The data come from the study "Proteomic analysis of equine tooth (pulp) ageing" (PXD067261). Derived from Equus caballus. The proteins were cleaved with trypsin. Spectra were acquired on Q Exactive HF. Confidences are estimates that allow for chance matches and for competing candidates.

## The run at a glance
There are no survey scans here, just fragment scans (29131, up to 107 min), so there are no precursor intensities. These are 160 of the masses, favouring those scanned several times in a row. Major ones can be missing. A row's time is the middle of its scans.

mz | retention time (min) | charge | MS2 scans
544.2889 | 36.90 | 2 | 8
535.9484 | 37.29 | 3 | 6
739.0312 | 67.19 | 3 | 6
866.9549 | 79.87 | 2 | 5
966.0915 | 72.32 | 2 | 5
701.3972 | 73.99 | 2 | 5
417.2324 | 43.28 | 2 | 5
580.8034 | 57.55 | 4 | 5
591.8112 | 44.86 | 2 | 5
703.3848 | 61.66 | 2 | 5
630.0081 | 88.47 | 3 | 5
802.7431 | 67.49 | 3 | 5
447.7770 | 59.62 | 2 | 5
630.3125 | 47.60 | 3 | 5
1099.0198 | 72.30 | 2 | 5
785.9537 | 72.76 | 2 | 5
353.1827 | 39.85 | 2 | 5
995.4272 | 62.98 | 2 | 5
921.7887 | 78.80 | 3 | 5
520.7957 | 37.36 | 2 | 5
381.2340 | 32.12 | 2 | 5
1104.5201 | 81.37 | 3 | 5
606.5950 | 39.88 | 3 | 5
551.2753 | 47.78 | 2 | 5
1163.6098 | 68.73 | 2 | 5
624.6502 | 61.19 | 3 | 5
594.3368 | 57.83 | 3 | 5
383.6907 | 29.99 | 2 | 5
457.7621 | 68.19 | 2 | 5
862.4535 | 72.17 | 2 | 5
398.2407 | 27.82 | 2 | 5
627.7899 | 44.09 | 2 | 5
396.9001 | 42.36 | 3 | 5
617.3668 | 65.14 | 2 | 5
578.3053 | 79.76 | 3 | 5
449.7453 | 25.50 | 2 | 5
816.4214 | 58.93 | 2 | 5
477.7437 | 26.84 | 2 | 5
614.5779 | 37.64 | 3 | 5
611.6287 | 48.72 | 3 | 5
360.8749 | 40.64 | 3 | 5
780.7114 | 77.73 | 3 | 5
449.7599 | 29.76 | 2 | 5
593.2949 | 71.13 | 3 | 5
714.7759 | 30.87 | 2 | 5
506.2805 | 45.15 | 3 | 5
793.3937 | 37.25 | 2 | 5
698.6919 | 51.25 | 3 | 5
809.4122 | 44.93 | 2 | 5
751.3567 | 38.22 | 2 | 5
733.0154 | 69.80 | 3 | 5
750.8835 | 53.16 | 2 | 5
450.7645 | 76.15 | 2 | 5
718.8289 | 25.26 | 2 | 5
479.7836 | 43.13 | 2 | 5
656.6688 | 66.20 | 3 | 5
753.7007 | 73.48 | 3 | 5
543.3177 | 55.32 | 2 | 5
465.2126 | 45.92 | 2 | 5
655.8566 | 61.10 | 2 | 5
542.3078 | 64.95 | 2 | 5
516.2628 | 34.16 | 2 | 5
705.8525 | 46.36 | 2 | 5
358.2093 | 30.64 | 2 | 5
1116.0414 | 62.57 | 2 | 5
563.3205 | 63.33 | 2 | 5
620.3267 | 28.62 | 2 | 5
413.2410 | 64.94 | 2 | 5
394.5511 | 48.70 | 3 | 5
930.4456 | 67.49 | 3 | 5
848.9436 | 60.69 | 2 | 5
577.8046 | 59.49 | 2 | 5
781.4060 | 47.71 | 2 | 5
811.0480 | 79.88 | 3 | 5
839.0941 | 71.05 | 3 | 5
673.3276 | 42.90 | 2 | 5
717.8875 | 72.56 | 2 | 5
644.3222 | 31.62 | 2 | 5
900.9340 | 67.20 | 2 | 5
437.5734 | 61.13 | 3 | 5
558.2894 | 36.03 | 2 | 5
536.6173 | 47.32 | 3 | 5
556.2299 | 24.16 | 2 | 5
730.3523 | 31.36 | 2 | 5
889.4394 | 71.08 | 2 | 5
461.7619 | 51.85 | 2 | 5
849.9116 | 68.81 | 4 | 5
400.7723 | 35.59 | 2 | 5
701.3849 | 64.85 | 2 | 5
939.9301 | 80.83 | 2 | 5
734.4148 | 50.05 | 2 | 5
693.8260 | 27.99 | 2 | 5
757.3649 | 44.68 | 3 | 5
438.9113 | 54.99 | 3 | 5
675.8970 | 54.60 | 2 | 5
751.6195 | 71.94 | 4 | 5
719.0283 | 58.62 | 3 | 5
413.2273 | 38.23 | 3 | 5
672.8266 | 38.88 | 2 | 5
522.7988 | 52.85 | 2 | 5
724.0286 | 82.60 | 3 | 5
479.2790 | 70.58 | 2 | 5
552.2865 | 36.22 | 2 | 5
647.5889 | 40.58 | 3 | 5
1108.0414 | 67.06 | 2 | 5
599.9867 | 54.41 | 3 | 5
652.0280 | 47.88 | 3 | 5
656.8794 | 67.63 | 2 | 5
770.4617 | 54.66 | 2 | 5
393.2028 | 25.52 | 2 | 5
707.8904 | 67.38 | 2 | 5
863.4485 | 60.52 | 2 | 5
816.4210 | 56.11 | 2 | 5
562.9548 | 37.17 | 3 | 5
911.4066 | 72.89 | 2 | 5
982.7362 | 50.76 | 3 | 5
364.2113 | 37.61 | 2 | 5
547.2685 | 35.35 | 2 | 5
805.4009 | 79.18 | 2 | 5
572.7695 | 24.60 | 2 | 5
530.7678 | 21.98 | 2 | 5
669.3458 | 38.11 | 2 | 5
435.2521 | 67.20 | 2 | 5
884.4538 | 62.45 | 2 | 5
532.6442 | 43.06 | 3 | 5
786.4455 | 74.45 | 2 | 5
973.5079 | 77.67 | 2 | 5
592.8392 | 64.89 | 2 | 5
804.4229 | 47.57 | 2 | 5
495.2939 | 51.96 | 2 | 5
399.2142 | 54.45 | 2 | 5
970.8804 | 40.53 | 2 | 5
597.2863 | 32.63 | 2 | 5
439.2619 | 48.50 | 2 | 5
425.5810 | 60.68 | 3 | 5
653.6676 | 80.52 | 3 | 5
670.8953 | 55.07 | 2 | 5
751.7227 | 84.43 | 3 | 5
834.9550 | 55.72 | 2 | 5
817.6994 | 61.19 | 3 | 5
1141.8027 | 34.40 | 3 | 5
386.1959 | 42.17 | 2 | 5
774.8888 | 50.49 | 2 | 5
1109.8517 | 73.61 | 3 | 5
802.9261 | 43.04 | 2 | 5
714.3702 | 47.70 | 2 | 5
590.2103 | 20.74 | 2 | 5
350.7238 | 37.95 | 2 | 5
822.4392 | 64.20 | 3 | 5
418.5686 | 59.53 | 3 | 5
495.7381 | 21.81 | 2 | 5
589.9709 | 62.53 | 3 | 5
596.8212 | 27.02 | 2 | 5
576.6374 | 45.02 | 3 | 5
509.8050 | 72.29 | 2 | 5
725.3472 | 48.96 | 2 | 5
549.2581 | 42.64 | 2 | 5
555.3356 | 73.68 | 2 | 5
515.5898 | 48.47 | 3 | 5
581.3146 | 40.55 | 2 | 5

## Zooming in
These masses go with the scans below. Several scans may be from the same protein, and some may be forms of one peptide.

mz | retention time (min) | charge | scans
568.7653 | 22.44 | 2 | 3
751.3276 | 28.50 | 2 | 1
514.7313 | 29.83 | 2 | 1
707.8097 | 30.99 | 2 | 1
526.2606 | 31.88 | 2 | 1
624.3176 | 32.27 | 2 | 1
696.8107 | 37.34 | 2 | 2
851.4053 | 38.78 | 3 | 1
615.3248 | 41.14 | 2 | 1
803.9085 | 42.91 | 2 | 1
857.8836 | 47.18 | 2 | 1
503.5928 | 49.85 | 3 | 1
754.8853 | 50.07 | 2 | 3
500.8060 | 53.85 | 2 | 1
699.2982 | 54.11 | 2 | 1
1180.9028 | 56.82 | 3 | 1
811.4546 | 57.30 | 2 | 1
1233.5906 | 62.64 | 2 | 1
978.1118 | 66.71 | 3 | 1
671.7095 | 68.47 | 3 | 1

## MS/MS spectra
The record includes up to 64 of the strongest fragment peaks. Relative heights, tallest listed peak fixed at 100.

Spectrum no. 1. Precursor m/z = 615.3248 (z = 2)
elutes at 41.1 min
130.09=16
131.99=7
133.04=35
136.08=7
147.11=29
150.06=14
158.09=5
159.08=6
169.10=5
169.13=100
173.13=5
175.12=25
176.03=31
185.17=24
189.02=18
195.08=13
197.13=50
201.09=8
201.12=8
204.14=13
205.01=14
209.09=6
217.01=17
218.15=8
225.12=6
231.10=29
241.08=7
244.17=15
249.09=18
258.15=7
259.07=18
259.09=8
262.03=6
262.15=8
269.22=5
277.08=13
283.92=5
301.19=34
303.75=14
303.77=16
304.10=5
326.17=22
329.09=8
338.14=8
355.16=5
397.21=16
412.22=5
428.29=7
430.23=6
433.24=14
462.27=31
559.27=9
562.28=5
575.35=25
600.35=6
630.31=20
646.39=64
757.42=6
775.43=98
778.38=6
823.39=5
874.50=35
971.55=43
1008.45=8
Interpretation: EEPVEALTVSR
Assignment confidence: firm, 99%
Other contenders: none found
Protein: Latent-transforming growth factor beta-binding protein 1 (LTBP1, F6W6E8)
Matched peaks:
775.43 → y7
646.39 → y6
971.55 → y9
874.50 → y8
462.27 → y4
231.10 → a2
575.35 → y5
175.12 → y1
326.17 → int. EPV
397.21 → int. PVEA
259.09 → b2
338.14 → b3-H2O
262.15 → y2
241.08 → b2-H2O
757.42 → y7-H2O
158.09 → y1-NH3

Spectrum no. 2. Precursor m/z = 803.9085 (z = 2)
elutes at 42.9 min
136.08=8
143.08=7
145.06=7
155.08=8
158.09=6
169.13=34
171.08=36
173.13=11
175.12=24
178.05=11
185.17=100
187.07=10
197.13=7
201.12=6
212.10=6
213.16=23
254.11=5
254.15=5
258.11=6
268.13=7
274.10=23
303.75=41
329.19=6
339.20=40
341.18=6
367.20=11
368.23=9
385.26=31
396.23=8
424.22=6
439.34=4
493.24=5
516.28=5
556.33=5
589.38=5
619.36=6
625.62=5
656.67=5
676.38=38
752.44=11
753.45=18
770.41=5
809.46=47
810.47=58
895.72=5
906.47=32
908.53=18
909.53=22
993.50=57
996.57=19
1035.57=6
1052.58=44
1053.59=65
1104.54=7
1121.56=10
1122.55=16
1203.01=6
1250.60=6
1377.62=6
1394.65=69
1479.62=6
Interpretation: VISGEQSTEGSFPLR
Assignment confidence: firm, 99%
Other contenders: none found
Protein: Latent-transforming growth factor beta-binding protein 1 (LTBP1, F6W6E8)
Matched peaks:
185.17 → a2
1394.65 → y13
993.50 → y9
339.20 → b4-H2O
676.38 → y6
906.47 → y8
385.26 → y3
175.12 → y1
213.16 → b2
274.10 → int. SGE
173.13 → int. IS-CO
1121.56 → y10
187.07 → int. GE
368.23 → y3-NH3
145.06 → int. SG
1104.54 → y10-NH3
1377.62 → y13-NH3
201.12 → int. IS
1250.60 → y11
619.36 → y5
258.11 → int. EQ
158.09 → y1-NH3

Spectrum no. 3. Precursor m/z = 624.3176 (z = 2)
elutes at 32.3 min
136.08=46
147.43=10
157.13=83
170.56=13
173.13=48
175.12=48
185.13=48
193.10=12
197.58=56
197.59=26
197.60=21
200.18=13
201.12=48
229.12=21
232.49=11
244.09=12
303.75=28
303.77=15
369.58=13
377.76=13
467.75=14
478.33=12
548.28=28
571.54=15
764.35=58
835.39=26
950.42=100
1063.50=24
Interpretation: ALIDASEANSTR
Assignment confidence: firm, 99%
Other contenders: none found
Protein: RING-type E3 ubiquitin transferase (TRIM25, F6TYY3)
Matched peaks:
950.42 → y9
157.13 → a2
764.35 → y7
185.13 → b2
201.12 → int. ID-CO
175.12 → y1
548.28 → y5
835.39 → y8
1063.50 → y10
229.12 → int. ID

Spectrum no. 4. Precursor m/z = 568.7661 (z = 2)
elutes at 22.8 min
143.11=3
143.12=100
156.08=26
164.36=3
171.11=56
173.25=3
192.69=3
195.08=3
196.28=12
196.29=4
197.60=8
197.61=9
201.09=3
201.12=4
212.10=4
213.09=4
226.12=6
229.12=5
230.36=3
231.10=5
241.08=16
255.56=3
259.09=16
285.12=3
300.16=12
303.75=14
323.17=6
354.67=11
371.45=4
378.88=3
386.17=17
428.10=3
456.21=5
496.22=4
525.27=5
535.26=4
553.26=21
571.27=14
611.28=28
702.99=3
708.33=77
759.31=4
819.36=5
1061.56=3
Interpretation: AVEEPPQTEH
Assignment confidence: firm, 99%
Other contenders: none found
Protein: Carboxylic ester hydrolase (LOC100050685, A0A9L0SFT5)
Matched peaks:
143.12 → a2
708.33 → y6
171.11 → b2
611.28 → y5
156.08 → y1
553.26 → int. PPQTE
386.17 → y3
241.08 → int. EE-H2O
259.09 → int. EE
300.16 → b3
354.67 → y6^2
323.17 → int. PPQ
226.12 → int. PQ
231.10 → int. TE
229.12 → int. VE
456.21 → int. PQTE
819.36 → y7-H2O
213.09 → int. TE-H2O
201.12 → int. VE-CO
496.22 → y4-H2O
285.12 → y2

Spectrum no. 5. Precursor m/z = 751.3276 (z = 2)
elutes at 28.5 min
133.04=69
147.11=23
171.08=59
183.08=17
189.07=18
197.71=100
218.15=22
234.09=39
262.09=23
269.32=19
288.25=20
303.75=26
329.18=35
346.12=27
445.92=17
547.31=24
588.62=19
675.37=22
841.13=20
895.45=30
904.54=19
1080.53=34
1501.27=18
Interpretation: C(+57.02)TC(+57.02)GQGYQLSEAK
Assignment confidence: firm, 99%
Other contenders: none found
Protein: Latent-transforming growth factor beta-binding protein 1 (LTBP1, F6W6E8)
Matched peaks:
133.04 → a1
234.09 → a2
329.18 → y3-H2O
1080.53 → y10
895.45 → y8
346.12 → int. C(+57.02)GQ
547.31 → y5
147.11 → y1
262.09 → b2
218.15 → y2
675.37 → y6

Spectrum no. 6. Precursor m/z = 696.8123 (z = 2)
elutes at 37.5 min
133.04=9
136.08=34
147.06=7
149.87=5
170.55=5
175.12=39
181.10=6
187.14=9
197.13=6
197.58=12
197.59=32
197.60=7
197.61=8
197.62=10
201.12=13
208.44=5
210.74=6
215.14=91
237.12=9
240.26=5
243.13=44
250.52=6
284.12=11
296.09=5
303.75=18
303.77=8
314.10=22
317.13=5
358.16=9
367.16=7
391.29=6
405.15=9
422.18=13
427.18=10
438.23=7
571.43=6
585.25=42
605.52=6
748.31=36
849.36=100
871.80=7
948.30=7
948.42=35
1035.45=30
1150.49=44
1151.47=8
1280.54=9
Interpretation: LEDSVTYYC(+57.02)SR
Assignment confidence: firm, 99%
Other contenders: none found
Protein: Complement factor B (CFB, A0A3Q2IDD2)
Matched peaks:
849.36 → y6
215.14 → a2
243.13 → b2
1150.49 → y9
585.25 → y4
175.12 → y1
748.31 → y5
948.42 → y7
136.08 → imm Y
1035.45 → y8
422.18 → y3
201.12 → int. VT
427.18 → b4-H2O
405.15 → y3-NH3
358.16 → b3
133.04 → imm C(cam)

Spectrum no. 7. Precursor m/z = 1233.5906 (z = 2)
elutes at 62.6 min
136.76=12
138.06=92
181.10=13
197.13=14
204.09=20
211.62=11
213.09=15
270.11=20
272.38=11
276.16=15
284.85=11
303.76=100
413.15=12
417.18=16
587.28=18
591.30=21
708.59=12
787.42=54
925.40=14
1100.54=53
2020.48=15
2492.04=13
Interpretation: IGFGPDPTFSSC(+57.02)VPDTPVVSEEK with an M+1 precursor
Assignment confidence: tentative, 60%
Other contenders: something else (tentative, 40%)
Protein: Latent-transforming growth factor beta-binding protein 1 (LTBP1, F6W6E8), if the peptide is right
Matched peaks:
787.42 → y7
1100.54 → y10
591.30 → y5
270.11 → int. GPD
587.28 → b6
417.18 → int. FGPD
276.16 → y2

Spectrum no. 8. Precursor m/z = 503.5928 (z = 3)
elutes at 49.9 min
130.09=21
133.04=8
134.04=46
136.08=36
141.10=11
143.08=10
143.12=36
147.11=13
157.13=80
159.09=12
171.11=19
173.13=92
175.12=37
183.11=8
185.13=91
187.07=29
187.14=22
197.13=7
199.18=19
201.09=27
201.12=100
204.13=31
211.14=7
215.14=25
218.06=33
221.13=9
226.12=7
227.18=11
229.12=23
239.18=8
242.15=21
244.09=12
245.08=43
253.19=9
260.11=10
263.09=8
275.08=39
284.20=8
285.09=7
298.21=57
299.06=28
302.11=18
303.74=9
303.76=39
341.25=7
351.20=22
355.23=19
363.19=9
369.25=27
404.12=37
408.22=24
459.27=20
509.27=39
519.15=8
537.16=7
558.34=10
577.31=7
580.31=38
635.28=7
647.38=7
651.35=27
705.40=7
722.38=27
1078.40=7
Interpretation: TVEGAESIAAATGFGK
Assignment confidence: firm, 99%
Other contenders: none found
Protein: Gamma-synuclein (SNCA, A0A3Q2HXE8)
Matched peaks:
201.12 → b2
173.13 → a2
509.27 → y5
580.31 → y6
204.13 → y2
722.38 → y8
651.35 → y7
408.22 → y4
351.20 → y3
130.09 → y1-NH3
147.11 → y1
183.11 → b2-H2O

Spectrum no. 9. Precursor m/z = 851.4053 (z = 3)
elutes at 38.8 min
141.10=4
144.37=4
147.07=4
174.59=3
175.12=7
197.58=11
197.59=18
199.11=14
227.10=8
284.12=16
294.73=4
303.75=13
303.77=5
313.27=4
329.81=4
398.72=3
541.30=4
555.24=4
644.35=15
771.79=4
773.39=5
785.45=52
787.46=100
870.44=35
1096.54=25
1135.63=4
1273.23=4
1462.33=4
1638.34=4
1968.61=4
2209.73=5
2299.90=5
Interpretation: ALETEAAASQAPADEPEPEGAAAQAR with an M+1 precursor
Assignment confidence: tentative, 60%
Other contenders: something else (tentative, 40%)
Protein: MAGE family member D2 (MAGED2, A0A5F5PPX9), if the peptide is right
Matched peaks:
870.44 → y9
1096.54 → y11
284.12 → int. PAD
644.35 → y7
175.12 → y1
773.39 → y8

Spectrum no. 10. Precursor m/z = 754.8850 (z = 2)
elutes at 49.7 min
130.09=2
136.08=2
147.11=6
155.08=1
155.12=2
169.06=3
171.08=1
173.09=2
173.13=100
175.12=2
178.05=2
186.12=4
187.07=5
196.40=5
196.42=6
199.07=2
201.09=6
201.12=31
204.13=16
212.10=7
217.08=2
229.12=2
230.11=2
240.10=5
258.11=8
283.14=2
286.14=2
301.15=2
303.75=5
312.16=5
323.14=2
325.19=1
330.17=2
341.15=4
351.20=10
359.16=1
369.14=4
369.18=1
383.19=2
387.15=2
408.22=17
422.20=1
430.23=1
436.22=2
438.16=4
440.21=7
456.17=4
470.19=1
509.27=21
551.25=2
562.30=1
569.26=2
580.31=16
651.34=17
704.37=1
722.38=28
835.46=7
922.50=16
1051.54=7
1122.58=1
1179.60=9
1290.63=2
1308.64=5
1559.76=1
The same neutral mass as scan 8, in a different charge state and at about the same time. Shared peaks include scan 8's y1, y2, y3, y4, y5, y6, y7 and y8.
Interpretation: TVEGAESIAAATGFGK
Assignment confidence: firm, 99%
Other contenders: none found
Protein: Gamma-synuclein (SNCA, A0A3Q2HXE8)
Matched peaks:
173.13 → a2
201.12 → b2
722.38 → y8
509.27 → y5
651.34 → y7
408.22 → y4
204.13 → y2
922.50 → y10
580.31 → y6
351.20 → y3
1179.60 → y13
258.11 → int. EGA
835.46 → y9
440.21 → b5-H2O
1051.54 → y11
212.10 → int. ATG-H2O
201.09 → int. AE
147.11 → y1
312.16 → b3-H2O
1308.64 → y14
240.10 → int. EGA-H2O
187.07 → int. EG
186.12 → y2-H2O
169.06 → int. EG-H2O
217.08 → int. ES
130.09 → y1-NH3
387.15 → int. EGAE
569.26 → b6-H2O
330.17 → b3
199.07 → int. ES-H2O
1290.63 → y14-H2O
229.12 → int. VE
286.14 → int. VEG
230.11 → int. ATG
173.09 → int. AT
301.15 → int. AATG
562.30 → y6-H2O
1122.58 → y12
155.08 → int. AT-H2O
704.37 → y15^2
369.18 → b4-H2O

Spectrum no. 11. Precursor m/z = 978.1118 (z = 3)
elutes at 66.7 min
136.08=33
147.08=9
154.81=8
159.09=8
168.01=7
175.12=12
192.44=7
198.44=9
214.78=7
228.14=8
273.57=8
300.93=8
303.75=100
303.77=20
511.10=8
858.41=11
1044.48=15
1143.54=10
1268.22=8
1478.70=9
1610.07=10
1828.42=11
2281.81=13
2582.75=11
Interpretation: no confident match

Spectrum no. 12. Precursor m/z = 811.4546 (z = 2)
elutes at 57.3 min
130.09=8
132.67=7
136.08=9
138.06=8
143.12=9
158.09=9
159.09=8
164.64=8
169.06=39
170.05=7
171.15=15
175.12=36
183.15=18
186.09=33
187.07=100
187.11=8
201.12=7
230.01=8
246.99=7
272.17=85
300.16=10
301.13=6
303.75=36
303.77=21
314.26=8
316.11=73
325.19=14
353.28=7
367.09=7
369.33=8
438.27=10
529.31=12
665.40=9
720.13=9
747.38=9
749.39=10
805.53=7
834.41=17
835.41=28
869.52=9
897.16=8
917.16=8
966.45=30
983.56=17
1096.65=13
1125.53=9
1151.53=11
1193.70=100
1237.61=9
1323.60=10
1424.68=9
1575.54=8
Interpretation: (+42.01)-SGELPLNINIKEPR
Assignment confidence: firm, 99%
Other contenders: none found
Protein: Sidoreflexin (SFXN1, A0A9L0R0H0)
Matched peaks:
1193.70 → y10
187.07 → b2
272.17 → y2
316.11 → b3
169.06 → b2-H2O
175.12 → y1
983.56 → y8
325.19 → int. PLN
1096.65 → y9
529.31 → y4
300.16 → int. GEL
438.27 → int. LPLN
158.09 → y1-NH3
869.52 → y7
665.40 → int. PLNINI

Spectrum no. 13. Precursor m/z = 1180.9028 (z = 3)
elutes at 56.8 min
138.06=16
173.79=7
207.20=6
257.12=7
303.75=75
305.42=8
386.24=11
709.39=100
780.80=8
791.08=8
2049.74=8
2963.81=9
Interpretation: GQAC(+57.02)ETTVAQDTSSPVLGGQSPGAASSWVPPEPAAK with an M+2 precursor
Assignment confidence: tentative, 60%
Other contenders: something else (tentative, 40%)
Protein: Latent-transforming growth factor beta-binding protein 1 (LTBP1, F6W6E8), if the peptide is right
Matched peaks:
709.39 → y7
386.24 → y4
257.12 → b3

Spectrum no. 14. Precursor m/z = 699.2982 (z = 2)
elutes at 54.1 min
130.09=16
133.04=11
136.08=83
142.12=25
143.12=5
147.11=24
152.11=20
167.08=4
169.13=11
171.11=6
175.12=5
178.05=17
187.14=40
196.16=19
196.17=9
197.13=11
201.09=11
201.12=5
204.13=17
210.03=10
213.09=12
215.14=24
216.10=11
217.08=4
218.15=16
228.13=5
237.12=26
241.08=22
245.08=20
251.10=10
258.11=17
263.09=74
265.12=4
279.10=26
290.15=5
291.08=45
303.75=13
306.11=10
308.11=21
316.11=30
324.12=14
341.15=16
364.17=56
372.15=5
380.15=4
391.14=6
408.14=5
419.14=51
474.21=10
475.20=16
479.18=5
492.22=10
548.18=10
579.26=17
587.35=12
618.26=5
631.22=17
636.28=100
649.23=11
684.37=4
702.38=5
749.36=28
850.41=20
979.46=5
Interpretation: C(+39.99)FQETIGSQC(+57.02)GK
Assignment confidence: fair, 75%
Other contenders: something else (speculative, 25%)
Protein: Latent-transforming growth factor beta-binding protein 1 (LTBP1, F6W6E8), if the peptide is right
Matched peaks:
636.28 → y6
263.09 → a2
364.17 → y3
419.14 → b3
291.08 → b2
187.14 → int. TI-CO
749.36 → y7
215.14 → int. TI
147.11 → y1
850.41 → y8
204.13 → y2
258.11 → int. QE
579.26 → y5
631.22 → b5-H2O
475.20 → y4-NH3
130.09 → y1-NH3
216.10 → int. SQ
197.13 → int. TI-H2O
649.23 → b5
133.04 → imm C(cam)
474.21 → y4-H2O
548.18 → b4
492.22 → y4
171.11 → int. IG
391.14 → a3
618.26 → y6-H2O
143.12 → int. IG-CO
979.46 → y9

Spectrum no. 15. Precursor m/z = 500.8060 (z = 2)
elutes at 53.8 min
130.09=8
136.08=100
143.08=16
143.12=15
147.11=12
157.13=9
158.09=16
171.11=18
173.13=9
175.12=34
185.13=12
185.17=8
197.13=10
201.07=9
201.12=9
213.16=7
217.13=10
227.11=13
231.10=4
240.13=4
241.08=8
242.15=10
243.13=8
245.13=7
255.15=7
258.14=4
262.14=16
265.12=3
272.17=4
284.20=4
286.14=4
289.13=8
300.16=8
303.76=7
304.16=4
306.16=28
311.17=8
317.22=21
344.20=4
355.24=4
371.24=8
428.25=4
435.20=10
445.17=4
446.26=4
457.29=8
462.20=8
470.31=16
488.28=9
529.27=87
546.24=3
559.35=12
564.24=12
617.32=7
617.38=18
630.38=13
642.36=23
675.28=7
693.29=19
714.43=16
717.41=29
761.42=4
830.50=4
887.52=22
Interpretation: LGLSALEGLK
Assignment confidence: firm, 99%
Other contenders: none found
Protein: TPD52 like 2 (A0A9L0RZY2)
Matched peaks:
717.41 → y7
887.52 → y9
317.22 → y3
171.11 → b2
143.12 → a2
630.38 → y6
559.35 → y5
147.11 → y1
130.09 → y1-NH3
446.26 → y4
428.25 → y4-H2O
830.50 → y8
284.20 → b3
Looks chimeric with: SRLGDLYEEEMR, charge 3, m/z 499.91; its peaks: y1 175.12, y2 306.16, y3 435.20, b5 529.27, y4 564.24, b6 642.36, y5 693.29

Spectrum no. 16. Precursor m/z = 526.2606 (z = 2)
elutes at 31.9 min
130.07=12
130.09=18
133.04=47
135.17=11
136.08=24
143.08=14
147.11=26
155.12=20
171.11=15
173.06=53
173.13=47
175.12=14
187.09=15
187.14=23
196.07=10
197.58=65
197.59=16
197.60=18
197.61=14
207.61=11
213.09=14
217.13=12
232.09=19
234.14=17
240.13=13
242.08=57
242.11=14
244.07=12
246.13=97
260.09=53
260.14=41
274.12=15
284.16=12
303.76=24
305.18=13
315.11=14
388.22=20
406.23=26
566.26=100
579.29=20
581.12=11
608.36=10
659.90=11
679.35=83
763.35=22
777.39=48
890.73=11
Interpretation: DGSLIC(+57.02)TASK
Assignment confidence: firm, 99%
Other contenders: none found
Protein: Coronin (CORO1C, A0A3Q2IEP2)
Matched peaks:
566.26 → y5
679.35 → y6
242.08 → b3-H2O
260.09 → b3
173.06 → b2
133.04 → imm C(cam)
147.11 → y1
406.23 → y4
388.22 → y4-H2O
232.09 → a3
130.09 → y1-NH3
234.14 → y2
305.18 → y3

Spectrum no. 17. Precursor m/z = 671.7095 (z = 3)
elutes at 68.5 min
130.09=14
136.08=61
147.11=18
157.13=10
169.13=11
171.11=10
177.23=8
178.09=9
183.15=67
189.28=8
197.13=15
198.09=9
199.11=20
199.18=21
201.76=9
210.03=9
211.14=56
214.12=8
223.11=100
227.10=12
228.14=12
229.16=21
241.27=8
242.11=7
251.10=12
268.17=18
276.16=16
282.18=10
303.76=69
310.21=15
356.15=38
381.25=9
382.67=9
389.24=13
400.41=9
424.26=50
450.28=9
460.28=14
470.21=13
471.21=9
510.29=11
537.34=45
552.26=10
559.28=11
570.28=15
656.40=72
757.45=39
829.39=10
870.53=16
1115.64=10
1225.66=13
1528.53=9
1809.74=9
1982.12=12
Interpretation: SYPIVNIPEELTPVAIEK with an M+1 precursor
Assignment confidence: firm, 98%
Other contenders: none found
Protein: a variant or close relative of Carboxylic ester hydrolase (LOC100050685, A0A9L0SFT5)
Matched peaks:
223.11 → a2
656.40 → y6
136.08 → imm Y
424.26 → int. PIVN
537.34 → int. PIVNI
757.45 → y7
356.15 → int. PEE
268.17 → int. PVA
147.11 → y1
276.16 → y2
870.53 → y8
310.21 → int. PIV
460.28 → y4
130.09 → y1-NH3
389.24 → y3
1225.66 → y11
251.10 → b2
510.29 → int. PVAIE
381.25 → int. PVAI

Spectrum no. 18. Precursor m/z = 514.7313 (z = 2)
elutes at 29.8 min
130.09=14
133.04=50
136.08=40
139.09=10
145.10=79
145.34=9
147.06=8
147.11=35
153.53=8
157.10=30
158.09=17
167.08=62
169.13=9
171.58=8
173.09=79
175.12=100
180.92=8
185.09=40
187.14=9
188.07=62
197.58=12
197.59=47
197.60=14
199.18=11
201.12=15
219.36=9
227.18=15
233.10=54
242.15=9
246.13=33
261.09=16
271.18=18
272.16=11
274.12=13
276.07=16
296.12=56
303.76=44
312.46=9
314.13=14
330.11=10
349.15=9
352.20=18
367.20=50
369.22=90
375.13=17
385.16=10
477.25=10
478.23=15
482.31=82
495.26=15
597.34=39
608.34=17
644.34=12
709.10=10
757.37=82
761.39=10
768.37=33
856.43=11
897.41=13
Interpretation: MEC(+57.02)LQGYK
Assignment confidence: firm, 99%
Other contenders: none found
Protein: Latent-transforming growth factor beta-binding protein 1 (LTBP1, F6W6E8)
Matched peaks:
233.10 → a2
133.04 → imm C(cam)
367.20 → y3
136.08 → imm Y
147.11 → y1
768.37 → y6
608.34 → y5
261.09 → b2
495.26 → y4
478.23 → y4-NH3
130.09 → y1-NH3
897.41 → y7
477.25 → y4-H2O

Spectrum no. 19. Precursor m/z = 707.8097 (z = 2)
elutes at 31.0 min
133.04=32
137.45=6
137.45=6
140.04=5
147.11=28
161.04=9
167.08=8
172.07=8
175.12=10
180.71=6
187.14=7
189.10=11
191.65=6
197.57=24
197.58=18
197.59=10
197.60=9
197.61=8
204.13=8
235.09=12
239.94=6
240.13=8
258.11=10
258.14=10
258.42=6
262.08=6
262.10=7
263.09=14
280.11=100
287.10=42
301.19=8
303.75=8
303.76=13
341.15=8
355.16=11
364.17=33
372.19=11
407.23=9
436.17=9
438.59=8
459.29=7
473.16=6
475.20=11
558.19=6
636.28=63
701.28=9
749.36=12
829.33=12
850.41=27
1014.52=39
Interpretation: C(+57.02)FQETIGSQC(+57.02)GK
Assignment confidence: firm, 99%
Other contenders: none found
Protein: Latent-transforming growth factor beta-binding protein 1 (LTBP1, F6W6E8)
Matched peaks:
280.11 → a2
636.28 → y6
364.17 → y3
133.04 → a1
147.11 → y1
850.41 → y8
749.36 → y7
475.20 → y4-NH3
258.11 → int. QE
258.14 → int. IGS
436.17 → b3
240.13 → int. IGS-H2O
204.13 → y2
Looks chimeric with: GGGDLPNSQEALQK, charge 2, m/z 707.35; its peaks: b3 172.07, b4 287.10, y4 459.29, y9 1014.52

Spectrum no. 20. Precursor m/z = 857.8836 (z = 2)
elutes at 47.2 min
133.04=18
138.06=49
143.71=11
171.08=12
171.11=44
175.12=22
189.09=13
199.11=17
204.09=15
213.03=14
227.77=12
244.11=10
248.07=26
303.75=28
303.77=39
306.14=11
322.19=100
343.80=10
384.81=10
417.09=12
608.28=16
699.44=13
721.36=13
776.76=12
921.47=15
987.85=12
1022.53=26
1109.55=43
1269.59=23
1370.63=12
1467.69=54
Interpretation: SC(+57.02)PTC(+57.02)STSLLNGDFR
Assignment confidence: firm, 99%
Other contenders: none found
Protein: Inter-alpha-trypsin inhibitor heavy chain H1 (ITIH1, A0A9L0S1S1)
Matched peaks:
322.19 → y2
1467.69 → y13
171.11 → int. PT-CO
1109.55 → y10
248.07 → b2
1022.53 → y9
1269.59 → y11
175.12 → y1
133.04 → imm C(cam)
199.11 → int. PT
608.28 → y5
921.47 → y8
721.36 → y6
189.09 → int. ST
171.08 → int. ST-H2O
1370.63 → y12

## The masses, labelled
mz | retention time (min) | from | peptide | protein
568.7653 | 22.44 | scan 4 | AVEEPPQTEH | Carboxylic ester hydrolase (A0A9L0SFT5)
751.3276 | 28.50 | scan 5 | C(+57.02)TC(+57.02)GQGYQLSEAK | LTBP1
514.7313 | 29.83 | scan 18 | MEC(+57.02)LQGYK | LTBP1
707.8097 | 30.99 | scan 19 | C(+57.02)FQETIGSQC(+57.02)GK | LTBP1
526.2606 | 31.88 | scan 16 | DGSLIC(+57.02)TASK | CORO1C
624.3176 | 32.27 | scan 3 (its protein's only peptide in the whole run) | ALIDASEANSTR | TRIM25 (rests on one peptide)
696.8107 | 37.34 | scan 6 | LEDSVTYYC(+57.02)SR | CFB
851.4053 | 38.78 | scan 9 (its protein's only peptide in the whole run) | ALETEAAASQAPADEPEPEGAAAQAR with an M+1 precursor (uncertain) | MAGED2, if the peptide is right (rests on one peptide)
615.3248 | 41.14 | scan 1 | EEPVEALTVSR | LTBP1
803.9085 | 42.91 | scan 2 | VISGEQSTEGSFPLR | LTBP1
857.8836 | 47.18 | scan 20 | SC(+57.02)PTC(+57.02)STSLLNGDFR | ITIH1
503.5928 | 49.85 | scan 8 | TVEGAESIAAATGFGK | SNCA
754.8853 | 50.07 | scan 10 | TVEGAESIAAATGFGK | SNCA
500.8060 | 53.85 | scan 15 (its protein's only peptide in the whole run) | LGLSALEGLK | TPD52 like 2 (A0A9L0RZY2) (rests on one peptide)
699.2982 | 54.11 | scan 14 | C(+39.99)FQETIGSQC(+57.02)GK (uncertain) | LTBP1, if the peptide is right
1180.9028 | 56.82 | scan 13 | GQAC(+57.02)ETTVAQDTSSPVLGGQSPGAASSWVPPEPAAK with an M+2 precursor (uncertain) | LTBP1, if the peptide is right
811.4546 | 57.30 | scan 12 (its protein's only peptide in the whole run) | (+42.01)-SGELPLNINIKEPR | SFXN1 (rests on one peptide)
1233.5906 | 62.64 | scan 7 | IGFGPDPTFSSC(+57.02)VPDTPVVSEEK with an M+1 precursor (uncertain) | LTBP1, if the peptide is right
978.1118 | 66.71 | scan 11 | unknown | -
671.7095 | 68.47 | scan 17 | SYPIVNIPEELTPVAIEK with an M+1 precursor | a variant or close relative of Carboxylic ester hydrolase (A0A9L0SFT5)

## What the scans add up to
- Scans 1, 2, 5, 18 and 19: 5 peptides of Latent-transforming growth factor beta-binding protein 1 (LTBP1, F6W6E8). These scans cover residues 315-329, 555-566, 606-613, 774-784 and 1099-1111 of its 1715 residues. Scans 7, 13 and 14 may belong here too.
- Scans 4 and 17: 2 peptides of Carboxylic ester hydrolase (LOC100050685, A0A9L0SFT5) or of its close relatives.